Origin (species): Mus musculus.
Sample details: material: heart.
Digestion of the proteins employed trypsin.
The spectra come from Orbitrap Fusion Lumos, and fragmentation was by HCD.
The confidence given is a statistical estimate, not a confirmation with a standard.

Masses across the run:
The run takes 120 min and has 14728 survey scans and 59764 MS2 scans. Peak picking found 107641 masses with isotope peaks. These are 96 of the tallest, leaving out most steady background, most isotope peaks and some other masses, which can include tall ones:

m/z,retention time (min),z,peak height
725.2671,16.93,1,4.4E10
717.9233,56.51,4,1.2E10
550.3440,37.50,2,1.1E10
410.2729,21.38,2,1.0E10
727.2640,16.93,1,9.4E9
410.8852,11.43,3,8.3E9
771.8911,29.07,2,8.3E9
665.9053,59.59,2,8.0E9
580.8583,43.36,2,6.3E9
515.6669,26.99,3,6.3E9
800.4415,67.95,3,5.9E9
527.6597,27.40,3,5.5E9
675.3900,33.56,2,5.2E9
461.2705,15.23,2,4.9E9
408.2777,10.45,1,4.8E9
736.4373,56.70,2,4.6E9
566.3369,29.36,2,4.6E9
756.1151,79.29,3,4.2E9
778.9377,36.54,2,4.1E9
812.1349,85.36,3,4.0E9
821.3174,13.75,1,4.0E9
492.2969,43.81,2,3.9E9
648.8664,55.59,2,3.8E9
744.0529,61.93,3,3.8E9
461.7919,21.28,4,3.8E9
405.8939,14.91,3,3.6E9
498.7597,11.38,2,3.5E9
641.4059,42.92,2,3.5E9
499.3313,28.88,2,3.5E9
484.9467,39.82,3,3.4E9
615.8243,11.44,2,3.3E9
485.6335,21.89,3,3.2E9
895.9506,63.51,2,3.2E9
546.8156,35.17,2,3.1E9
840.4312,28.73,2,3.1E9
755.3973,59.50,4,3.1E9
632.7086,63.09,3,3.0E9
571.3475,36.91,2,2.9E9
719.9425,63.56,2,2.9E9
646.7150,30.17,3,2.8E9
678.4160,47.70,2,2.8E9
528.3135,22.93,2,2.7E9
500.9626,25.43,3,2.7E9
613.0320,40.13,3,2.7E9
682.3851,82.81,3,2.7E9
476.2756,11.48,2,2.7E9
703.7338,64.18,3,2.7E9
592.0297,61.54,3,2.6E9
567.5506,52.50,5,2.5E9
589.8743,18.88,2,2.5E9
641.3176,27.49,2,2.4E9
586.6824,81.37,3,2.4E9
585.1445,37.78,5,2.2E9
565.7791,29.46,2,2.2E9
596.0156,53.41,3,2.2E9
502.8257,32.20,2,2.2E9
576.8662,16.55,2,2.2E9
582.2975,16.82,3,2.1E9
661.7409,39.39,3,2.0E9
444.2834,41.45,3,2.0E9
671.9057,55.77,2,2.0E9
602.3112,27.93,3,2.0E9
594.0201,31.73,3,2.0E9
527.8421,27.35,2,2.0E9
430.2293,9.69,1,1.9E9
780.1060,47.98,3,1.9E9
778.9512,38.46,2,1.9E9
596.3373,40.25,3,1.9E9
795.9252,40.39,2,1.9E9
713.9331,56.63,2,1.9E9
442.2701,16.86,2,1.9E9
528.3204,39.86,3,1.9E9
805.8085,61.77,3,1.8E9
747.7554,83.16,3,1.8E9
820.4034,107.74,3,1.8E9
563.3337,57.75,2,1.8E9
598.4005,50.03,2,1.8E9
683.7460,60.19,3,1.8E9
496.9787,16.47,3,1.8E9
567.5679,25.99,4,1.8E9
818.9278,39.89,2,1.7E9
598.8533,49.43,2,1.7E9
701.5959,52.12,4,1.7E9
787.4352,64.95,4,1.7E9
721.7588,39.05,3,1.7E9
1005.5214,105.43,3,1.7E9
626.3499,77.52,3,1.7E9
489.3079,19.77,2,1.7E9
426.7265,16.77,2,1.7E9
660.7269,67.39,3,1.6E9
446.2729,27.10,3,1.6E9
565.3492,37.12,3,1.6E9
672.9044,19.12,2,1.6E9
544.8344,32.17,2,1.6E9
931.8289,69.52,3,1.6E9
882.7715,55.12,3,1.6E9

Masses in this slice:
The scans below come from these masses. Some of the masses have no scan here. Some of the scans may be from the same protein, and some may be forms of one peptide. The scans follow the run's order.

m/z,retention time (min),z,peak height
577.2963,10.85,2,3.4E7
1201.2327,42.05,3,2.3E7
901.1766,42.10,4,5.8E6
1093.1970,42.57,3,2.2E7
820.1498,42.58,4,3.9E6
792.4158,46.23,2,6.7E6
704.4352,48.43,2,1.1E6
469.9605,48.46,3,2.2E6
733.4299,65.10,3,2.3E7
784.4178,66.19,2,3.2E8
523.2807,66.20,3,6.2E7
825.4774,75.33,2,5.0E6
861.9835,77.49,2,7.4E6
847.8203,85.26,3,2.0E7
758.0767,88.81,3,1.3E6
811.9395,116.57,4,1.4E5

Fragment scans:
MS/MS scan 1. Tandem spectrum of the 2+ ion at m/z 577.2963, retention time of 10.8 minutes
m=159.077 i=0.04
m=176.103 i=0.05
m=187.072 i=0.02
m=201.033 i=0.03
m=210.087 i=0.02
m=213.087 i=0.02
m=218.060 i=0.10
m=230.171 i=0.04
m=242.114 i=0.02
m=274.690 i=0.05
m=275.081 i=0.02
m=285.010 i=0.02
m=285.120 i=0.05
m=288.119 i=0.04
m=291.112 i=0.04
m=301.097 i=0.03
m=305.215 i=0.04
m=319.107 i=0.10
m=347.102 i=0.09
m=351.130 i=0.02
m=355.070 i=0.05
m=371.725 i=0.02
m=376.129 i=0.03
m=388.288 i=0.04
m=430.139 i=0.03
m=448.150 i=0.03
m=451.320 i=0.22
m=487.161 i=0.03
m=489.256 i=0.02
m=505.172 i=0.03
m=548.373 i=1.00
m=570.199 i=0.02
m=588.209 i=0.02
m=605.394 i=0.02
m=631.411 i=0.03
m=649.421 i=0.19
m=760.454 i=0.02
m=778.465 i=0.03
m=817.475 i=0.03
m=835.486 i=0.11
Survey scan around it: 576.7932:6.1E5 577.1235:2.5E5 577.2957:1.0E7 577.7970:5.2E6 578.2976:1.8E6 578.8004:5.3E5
Likeliest peptide: TGC[Carbamidomethyl]GETPK[TMTpro] (prob. 99%)
From: Isoform 2 of Sarcalumenin (Srl, Q7TQ48-1) (or a close relative)
Assignments: b2 (159.08); GE internal (187.07); GC[Carbamidomethyl] internal (218.06); GC[Carbamidomethyl]G internal (275.08); GET internal (288.12); a3 (291.11); b3-H2O (301.10); cleaved tag (305.22); b3 (319.11); C[Carbamidomethyl]GE internal (347.10); b4 (376.13); C[Carbamidomethyl]GET internal (448.15); y1 (451.32); b5-H2O (487.16); y6-H2O²⁺ (489.26); b5 (505.17); y2 (548.37); b6-H2O (588.21); y3-H2O (631.41); y3 (649.42); y4-H2O (760.45); y4 (778.47); y5-H2O (817.48); y5 (835.49)

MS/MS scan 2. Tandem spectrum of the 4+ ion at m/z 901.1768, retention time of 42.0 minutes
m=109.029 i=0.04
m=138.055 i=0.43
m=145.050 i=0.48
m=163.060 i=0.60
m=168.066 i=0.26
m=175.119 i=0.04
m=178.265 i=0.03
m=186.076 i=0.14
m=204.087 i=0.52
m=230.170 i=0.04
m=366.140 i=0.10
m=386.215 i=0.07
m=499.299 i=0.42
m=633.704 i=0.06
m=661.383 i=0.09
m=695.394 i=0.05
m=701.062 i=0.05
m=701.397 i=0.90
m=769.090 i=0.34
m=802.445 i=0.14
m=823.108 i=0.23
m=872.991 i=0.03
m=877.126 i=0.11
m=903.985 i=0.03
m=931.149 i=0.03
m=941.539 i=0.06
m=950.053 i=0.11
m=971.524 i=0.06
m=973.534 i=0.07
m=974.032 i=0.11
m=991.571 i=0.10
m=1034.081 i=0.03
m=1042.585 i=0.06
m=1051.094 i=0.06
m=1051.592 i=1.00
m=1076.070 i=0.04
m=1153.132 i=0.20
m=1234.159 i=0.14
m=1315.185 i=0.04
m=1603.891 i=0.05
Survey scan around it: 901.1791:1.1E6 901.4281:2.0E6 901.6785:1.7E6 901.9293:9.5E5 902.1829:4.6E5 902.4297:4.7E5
Likeliest peptide: [TMTpro]-TN[Glycan:HexNAc2Hex8]VSK[TMTpro]FDLPNR (prob. 90%)
From: Isoform 2 of Sarcalumenin (Srl, Q7TQ48-1) (or a close relative)
Assignments: HexNAc fragment oxonium (138.06); HexNAc-2H2O oxonium (168.07); y1 (175.12); HexNAc-H2O oxonium (186.08); HexNAc oxonium (204.09); HexHexNAc oxonium (366.14); y3 (386.22); y4 (499.30); Y0³⁺ (633.70); Y1³⁺ (701.40); Y2³⁺ (769.09); Y3³⁺ (823.11); Y4³⁺ (877.13); Y5³⁺ (931.15); Y0²⁺ (950.05); Y1²⁺ (1051.59); Y2²⁺ (1153.13); Y3²⁺ (1234.16); Y4²⁺ (1315.19)

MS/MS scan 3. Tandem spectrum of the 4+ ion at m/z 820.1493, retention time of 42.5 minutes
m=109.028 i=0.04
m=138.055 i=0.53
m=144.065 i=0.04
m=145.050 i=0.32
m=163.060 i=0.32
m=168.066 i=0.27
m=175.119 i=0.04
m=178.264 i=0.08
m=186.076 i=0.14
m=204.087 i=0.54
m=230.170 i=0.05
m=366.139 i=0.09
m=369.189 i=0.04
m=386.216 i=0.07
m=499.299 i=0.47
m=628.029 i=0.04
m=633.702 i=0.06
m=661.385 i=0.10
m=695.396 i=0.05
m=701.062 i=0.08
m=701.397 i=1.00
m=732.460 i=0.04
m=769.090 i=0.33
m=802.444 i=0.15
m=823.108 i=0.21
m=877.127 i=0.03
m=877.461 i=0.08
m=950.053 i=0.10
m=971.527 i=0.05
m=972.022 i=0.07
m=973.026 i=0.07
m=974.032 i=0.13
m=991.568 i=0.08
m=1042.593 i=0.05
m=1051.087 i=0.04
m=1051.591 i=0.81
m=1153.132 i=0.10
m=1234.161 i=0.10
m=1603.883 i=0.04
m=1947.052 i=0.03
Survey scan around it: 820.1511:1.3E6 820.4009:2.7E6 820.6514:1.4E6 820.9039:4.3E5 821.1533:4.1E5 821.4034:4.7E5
Likeliest peptide: [TMTpro]-TN[Glycan:HexNAc2Hex6]VSK[TMTpro]FDLPNR (prob. 90%)
From: Isoform 2 of Sarcalumenin (Srl, Q7TQ48-1) (or a close relative)
Assignments: HexNAc fragment oxonium (138.06); HexNAc fragment oxonium (144.07); HexNAc-2H2O oxonium (168.07); y1 (175.12); HexNAc-H2O oxonium (186.08); HexNAc oxonium (204.09); HexHexNAc oxonium (366.14); y3-NH3 (369.19); y3 (386.22); y4 (499.30); Y0³⁺ (633.70); Y1³⁺ (701.40); Y2³⁺ (769.09); Y3³⁺ (823.11); Y4³⁺ (877.13); Y4³⁺ M+1 (877.46); Y0²⁺ (950.05); Y1²⁺ (1051.59); Y2²⁺ (1153.13); Y3²⁺ (1234.16)

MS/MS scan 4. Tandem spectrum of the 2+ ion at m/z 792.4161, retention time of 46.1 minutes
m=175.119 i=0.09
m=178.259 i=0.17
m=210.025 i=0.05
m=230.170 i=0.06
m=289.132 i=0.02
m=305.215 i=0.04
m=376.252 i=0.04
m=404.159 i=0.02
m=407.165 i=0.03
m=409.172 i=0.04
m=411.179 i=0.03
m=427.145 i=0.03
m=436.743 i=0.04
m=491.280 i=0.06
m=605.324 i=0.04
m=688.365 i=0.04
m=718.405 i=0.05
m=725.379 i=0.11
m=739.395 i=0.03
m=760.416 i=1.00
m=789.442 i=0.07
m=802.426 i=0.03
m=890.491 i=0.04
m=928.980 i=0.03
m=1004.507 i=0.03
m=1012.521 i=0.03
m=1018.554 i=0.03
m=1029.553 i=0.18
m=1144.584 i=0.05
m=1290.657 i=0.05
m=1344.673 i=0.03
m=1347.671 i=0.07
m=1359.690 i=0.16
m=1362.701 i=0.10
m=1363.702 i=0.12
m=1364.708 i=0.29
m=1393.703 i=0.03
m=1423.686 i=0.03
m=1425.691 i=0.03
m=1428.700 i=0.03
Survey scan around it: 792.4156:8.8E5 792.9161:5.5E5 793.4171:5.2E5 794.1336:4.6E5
Likeliest peptide: [TMTpro]-ADNLATQM[Oxidation]LMR (prob. 80%); else [TMTpro]-ADNLATQMLM[Oxidation]R (prob. 5%)
Localization is not certain.
From: Isoform 2 of Sarcalumenin (Srl, Q7TQ48-1) (or a close relative)
Assignments (first sequence): y1 (175.12); y2-NH3 (289.13); cleaved tag (305.22); b1 (376.25); b2 (491.28); b3 (605.32); b4 (718.41); prec-CH4SO²⁺ (760.42); b5 (789.44); y7-CH4SO (802.43); b6 (890.49); b7 (1018.55); y9-CH4SO (1029.55); y10-CH4SO (1144.58)

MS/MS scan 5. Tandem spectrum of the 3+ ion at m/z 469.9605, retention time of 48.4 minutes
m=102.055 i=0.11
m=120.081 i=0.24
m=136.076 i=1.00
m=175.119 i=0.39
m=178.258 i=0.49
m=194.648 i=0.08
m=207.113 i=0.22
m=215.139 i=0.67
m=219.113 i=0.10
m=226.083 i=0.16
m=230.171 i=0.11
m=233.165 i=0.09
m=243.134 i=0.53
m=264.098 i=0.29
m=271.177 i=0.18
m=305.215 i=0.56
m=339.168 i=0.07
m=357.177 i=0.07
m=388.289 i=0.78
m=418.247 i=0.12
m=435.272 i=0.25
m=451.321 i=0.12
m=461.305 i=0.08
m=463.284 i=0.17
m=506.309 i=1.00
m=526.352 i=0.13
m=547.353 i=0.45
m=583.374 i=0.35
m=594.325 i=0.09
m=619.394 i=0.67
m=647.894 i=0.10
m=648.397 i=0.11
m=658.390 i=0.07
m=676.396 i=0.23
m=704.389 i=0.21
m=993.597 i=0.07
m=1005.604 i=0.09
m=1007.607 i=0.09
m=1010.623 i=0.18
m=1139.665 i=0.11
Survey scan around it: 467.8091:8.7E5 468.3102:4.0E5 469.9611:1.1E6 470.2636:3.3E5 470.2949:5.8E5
Likeliest peptide: LENK[TMTpro]IAFIR (prob. 99%)
From: Isoform 2 of Sarcalumenin (Srl, Q7TQ48-1) (or a close relative)
Assignments: immonium E (102.06); immonium F (120.08); y1 (175.12); a2 (215.14); AF internal (219.11); b2 (243.13); y2-NH3 (271.18); cleaved tag (305.22); b3-H2O (339.17); b3 (357.18); y3-NH3 (418.25); y3 (435.27); y4 (506.31); y6²⁺ (526.35); NK[TMTpro] internal (547.35); y7²⁺ (583.37); y5 (619.39); y8²⁺ (647.89); y8²⁺ M+1 (648.40); ENK[TMTpro]-H2O internal (658.39); ENK[TMTpro] internal (676.40)

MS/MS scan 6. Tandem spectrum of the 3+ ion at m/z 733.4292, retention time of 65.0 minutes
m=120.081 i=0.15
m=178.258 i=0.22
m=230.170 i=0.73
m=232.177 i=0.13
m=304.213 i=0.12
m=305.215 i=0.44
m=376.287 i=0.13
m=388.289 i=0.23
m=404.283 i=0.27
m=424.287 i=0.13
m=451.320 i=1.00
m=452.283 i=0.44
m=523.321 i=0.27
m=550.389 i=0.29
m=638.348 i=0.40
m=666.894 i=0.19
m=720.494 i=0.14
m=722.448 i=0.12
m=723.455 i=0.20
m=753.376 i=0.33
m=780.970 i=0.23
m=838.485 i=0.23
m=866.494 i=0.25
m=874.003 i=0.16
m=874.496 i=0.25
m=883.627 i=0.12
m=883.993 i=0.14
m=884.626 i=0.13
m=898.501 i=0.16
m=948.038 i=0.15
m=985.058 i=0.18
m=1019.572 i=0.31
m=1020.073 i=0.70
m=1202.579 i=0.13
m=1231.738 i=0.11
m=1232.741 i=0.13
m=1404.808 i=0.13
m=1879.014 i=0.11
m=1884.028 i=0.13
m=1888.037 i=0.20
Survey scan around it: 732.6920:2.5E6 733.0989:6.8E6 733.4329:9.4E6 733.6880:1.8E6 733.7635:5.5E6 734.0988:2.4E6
Likeliest peptide: [TMTpro]-VTFVDTPGIIEN[Deamidated]RK[TMTpro] (prob. 85%)
From: Isoform 2 of Sarcalumenin (Srl, Q7TQ48-1) (or a close relative)
Assignments: immonium F (120.08); y2²⁺ (304.21); cleaved tag (305.22); a1 (376.29); b1 (404.28); y1 (451.32); y9²⁺ (666.89); y3 (722.45); b5 (866.49); y8 (1231.74); y8 M+1 (1232.74)

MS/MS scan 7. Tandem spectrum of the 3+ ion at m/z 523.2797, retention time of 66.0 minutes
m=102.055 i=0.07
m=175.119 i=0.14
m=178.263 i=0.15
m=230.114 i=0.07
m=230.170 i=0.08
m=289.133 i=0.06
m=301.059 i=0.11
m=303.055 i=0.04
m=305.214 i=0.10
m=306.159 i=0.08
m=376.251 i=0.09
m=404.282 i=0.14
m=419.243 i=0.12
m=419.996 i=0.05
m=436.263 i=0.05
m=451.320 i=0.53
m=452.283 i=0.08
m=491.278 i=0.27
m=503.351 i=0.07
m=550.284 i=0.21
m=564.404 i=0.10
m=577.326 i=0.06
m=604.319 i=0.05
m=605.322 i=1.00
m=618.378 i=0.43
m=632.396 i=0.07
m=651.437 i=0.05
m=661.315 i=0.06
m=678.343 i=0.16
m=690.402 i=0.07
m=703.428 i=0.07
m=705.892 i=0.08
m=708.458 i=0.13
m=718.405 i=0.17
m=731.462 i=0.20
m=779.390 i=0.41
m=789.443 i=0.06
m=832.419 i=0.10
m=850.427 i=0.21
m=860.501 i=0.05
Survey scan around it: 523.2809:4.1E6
Likeliest peptide: [TMTpro]-ADNLATQMLMR (prob. 99%)
From: Isoform 2 of Sarcalumenin (Srl, Q7TQ48-1) (or a close relative)
Assignments: y1 (175.12); TQ internal (230.11); y2-NH3 (289.13); cleaved tag (305.21); y2 (306.16); b1 (376.25); y3 (419.24); b2 (491.28); y4 (550.28); a3 (577.33); b3 (605.32); y5-NH3 (661.32); y5 (678.34); b4 (718.41); y6 (779.39); b5 (789.44); y7-H2O (832.42); y7 (850.43)

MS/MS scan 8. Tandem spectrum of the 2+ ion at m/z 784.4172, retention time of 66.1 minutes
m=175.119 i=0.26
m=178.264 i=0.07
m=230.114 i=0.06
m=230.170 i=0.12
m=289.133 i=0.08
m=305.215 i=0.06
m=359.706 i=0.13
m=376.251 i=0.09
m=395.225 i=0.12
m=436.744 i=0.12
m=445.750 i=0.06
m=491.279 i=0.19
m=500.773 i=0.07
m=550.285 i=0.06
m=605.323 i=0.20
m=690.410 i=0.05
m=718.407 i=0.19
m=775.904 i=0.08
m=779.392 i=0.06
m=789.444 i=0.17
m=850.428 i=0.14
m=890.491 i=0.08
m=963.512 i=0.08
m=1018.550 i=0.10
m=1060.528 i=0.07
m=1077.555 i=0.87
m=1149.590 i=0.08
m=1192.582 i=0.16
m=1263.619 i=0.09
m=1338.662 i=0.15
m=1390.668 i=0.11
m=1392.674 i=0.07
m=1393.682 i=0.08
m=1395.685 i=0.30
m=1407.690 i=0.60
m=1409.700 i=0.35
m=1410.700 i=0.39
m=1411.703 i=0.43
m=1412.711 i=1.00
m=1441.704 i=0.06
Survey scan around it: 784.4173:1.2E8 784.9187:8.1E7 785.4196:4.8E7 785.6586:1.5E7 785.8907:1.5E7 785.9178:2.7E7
The same neutral mass as scan 7, at another charge and at about the same time. Recurring here: scan 7's b2, b3, b4, b5, y1, y4, y6 and y7.
Likeliest peptide: [TMTpro]-ADNLATQMLMR (prob. 99%)
From: Isoform 2 of Sarcalumenin (Srl, Q7TQ48-1) (or a close relative)
Assignments: y1 (175.12); y2-NH3 (289.13); cleaved tag (305.22); b1 (376.25); b2 (491.28); y4 (550.29); b3 (605.32); a4 (690.41); b4 (718.41); prec-NH3²⁺ (775.90); y6 (779.39); b5 (789.44); y7 (850.43); b6 (890.49); y8 (963.51); b7 (1018.55); y9-NH3 (1060.53); y9 (1077.56); b8 (1149.59); y10 (1192.58)

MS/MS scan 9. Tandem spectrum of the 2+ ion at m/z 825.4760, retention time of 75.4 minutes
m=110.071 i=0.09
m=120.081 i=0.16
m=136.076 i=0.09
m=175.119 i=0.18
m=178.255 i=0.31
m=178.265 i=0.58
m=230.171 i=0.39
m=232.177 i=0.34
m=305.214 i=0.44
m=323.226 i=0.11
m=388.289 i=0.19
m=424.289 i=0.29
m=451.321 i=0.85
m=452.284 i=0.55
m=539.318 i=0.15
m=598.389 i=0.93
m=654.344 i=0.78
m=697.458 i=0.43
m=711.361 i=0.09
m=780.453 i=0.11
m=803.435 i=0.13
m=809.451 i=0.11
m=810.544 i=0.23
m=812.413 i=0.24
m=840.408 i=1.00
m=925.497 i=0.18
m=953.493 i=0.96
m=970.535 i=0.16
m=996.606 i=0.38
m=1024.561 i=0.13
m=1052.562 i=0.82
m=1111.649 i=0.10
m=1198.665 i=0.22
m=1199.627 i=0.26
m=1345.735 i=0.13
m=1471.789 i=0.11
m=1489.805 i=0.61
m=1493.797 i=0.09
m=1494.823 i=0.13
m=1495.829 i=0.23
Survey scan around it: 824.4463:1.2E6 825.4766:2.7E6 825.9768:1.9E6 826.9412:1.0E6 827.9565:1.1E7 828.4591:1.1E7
Likeliest peptide: [TMTpro]-FSDGELVFK[TMTpro] (prob. 99%)
From: Isoform 2 of Sarcalumenin (Srl, Q7TQ48-1) (or a close relative)
Assignments: immonium F (120.08); cleaved tag (305.21); a1 (424.29); y1 (451.32); b1 (452.28); b2 (539.32); y2 (598.39); b3 (654.34); y3 (697.46); b4 (711.36); y4 (810.54); a5 (812.41); b5 (840.41); a6 (925.50); b6 (953.49); y6 (996.61); a7 (1024.56); b7 (1052.56); y8 (1198.67); b8 (1199.63)

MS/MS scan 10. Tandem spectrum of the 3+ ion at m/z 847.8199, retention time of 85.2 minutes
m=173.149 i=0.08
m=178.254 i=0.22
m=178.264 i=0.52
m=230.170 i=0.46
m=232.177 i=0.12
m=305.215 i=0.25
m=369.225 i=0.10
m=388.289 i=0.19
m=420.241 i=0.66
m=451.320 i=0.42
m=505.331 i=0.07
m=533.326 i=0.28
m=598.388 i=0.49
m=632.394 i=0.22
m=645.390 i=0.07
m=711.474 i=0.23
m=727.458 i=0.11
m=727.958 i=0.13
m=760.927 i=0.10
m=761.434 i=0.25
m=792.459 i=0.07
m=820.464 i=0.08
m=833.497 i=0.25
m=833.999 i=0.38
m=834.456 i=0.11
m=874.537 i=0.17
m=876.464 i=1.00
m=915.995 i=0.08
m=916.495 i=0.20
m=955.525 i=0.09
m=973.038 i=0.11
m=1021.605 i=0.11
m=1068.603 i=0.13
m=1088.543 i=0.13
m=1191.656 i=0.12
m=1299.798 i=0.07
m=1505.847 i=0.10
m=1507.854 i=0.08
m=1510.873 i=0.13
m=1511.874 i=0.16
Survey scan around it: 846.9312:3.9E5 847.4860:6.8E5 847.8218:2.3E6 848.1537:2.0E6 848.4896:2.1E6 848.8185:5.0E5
Likeliest peptide: [TMTpro]-DIVEDPDK[TMTpro]FYIFK[TMTpro] (prob. 99%)
From: Isoform 2 of Sarcalumenin (Srl, Q7TQ48-1) (or a close relative)
Assignments: cleaved tag (305.22); b1 (420.24); y1 (451.32); a2 (505.33); b2 (533.33); y2 (598.39); b3 (632.39); PDK[TMTpro] internal (645.39); y3 (711.47); y6²⁺ (727.46); y6²⁺ M+1 (727.96); b8²⁺ (760.93); b4 (761.43); PDK[TMTpro]F internal (792.46); y8²⁺ (833.50); y8²⁺ M+1 (834.00); b9²⁺ (834.46); y4 (874.54); b5 (876.46); b10²⁺ (916.00); y10²⁺ (955.53); y5 (1021.61); PDK[TMTpro]FYI internal (1068.60); b7 (1088.54)

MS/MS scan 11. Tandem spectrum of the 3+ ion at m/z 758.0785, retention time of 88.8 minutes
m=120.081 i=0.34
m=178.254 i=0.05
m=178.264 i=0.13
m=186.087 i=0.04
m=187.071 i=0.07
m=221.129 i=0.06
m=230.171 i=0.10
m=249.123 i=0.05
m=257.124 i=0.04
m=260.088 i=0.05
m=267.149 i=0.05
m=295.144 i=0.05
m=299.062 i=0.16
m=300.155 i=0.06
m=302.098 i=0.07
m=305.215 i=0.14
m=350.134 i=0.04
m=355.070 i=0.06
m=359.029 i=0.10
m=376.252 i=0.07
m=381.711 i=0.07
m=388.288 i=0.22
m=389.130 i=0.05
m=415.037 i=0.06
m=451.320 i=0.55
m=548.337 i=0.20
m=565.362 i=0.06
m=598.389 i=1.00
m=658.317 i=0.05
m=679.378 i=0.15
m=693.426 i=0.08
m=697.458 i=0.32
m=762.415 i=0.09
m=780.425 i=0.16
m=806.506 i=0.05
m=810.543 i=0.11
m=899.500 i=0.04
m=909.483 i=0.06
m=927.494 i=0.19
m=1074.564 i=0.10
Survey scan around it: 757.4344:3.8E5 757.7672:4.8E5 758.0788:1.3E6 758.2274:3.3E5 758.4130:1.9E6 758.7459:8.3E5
Against scan 9, this peptide measures about 622.28 Da heavier. Shared peaks include that scan's y1, y2, y3 and y4. Shifted by that mass: that scan's b1 to 1074.56 (b6 here).
Likeliest peptide: DK[TMTpro]MTFFSDGELVFK[TMTpro] (prob. 99%)
From: Isoform 2 of Sarcalumenin (Srl, Q7TQ48-1) (or a close relative)
Assignments: immonium F (120.08); GE internal (187.07); TF-CO internal (221.13); TF internal (249.12); SDG internal (260.09); FF-CO internal (267.15); FF internal (295.14); GEL internal (300.16); DGE internal (302.10); cleaved tag (305.22); FSD internal (350.13); b4-H2O²⁺ (381.71); SDGE internal (389.13); y1 (451.32); b2 (548.34); y2 (598.39); b9-H2O²⁺ (658.32); b3 (679.38); y3 (697.46); b4-H2O (762.42); b4 (780.43); y4 (810.54); a5 (899.50); b5-H2O (909.48); b5 (927.49); b6 (1074.56)

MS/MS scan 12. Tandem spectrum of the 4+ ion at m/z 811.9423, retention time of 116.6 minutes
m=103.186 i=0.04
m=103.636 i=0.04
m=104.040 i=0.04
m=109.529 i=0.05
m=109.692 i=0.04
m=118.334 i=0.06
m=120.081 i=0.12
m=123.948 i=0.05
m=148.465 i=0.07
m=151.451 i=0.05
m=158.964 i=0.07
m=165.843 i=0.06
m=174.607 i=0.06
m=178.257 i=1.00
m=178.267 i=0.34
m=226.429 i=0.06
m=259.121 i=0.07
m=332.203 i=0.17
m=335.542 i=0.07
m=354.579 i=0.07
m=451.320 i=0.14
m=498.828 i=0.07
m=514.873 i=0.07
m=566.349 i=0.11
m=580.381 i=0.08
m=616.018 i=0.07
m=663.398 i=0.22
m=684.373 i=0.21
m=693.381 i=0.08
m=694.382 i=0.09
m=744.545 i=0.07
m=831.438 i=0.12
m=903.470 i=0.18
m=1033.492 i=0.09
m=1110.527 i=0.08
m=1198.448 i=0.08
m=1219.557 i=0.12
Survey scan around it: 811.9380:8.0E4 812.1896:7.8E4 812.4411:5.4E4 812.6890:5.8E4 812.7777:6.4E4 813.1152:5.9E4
Likeliest peptide: [TMTpro]-MTFFSDGELVFK[TMTpro]DIVEDPDK[TMTpro] (prob. 90%)
From: Isoform 2 of Sarcalumenin (Srl, Q7TQ48-1) (or a close relative)
Assignments: immonium F (120.08); y3²⁺ (332.20); y1 (451.32); y2 (566.35); y3 (663.40); b3 (684.37); b4 (831.44); y18³⁺ (903.47); b6 (1033.49); b8 (1219.56)

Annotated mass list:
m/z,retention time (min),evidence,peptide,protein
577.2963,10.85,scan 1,TGC[Carbamidomethyl]GETPK[TMTpro],Srl (or a close relative)
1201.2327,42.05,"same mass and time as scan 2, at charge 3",[TMTpro]-TN[Glycan:HexNAc2Hex8]VSK[TMTpro]FDLPNR,Srl (or a close relative)
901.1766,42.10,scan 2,[TMTpro]-TN[Glycan:HexNAc2Hex8]VSK[TMTpro]FDLPNR,Srl (or a close relative)
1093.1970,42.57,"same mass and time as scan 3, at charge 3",[TMTpro]-TN[Glycan:HexNAc2Hex6]VSK[TMTpro]FDLPNR,Srl (or a close relative)
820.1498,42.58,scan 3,[TMTpro]-TN[Glycan:HexNAc2Hex6]VSK[TMTpro]FDLPNR,Srl (or a close relative)
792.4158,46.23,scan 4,[TMTpro]-ADNLATQM[Oxidation]LMR (site uncertain),Srl (or a close relative)
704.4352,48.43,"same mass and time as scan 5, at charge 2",LENK[TMTpro]IAFIR,Srl (or a close relative)
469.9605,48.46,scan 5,LENK[TMTpro]IAFIR,Srl (or a close relative)
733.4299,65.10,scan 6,[TMTpro]-VTFVDTPGIIEN[Deamidated]RK[TMTpro],Srl (or a close relative)
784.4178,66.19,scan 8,[TMTpro]-ADNLATQMLMR,Srl (or a close relative)
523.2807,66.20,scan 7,[TMTpro]-ADNLATQMLMR,Srl (or a close relative)
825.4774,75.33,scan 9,[TMTpro]-FSDGELVFK[TMTpro],Srl (or a close relative)
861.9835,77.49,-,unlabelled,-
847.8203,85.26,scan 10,[TMTpro]-DIVEDPDK[TMTpro]FYIFK[TMTpro],Srl (or a close relative)
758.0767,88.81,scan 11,DK[TMTpro]MTFFSDGELVFK[TMTpro],Srl (or a close relative)
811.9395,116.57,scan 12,[TMTpro]-MTFFSDGELVFK[TMTpro]DIVEDPDK[TMTpro],Srl (or a close relative)

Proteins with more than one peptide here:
- Scans 1, 2, 3, 4, 5, 6, 7, 8, 9, 10, 11 and 12: 9 peptides of Isoform 2 of Sarcalumenin (Srl, Q7TQ48-1). These scans cover residues 623-636, 694-704, 763-771, 793-819, 825-835 and 897-904 of its 910 residues. Each could also come from a close relative.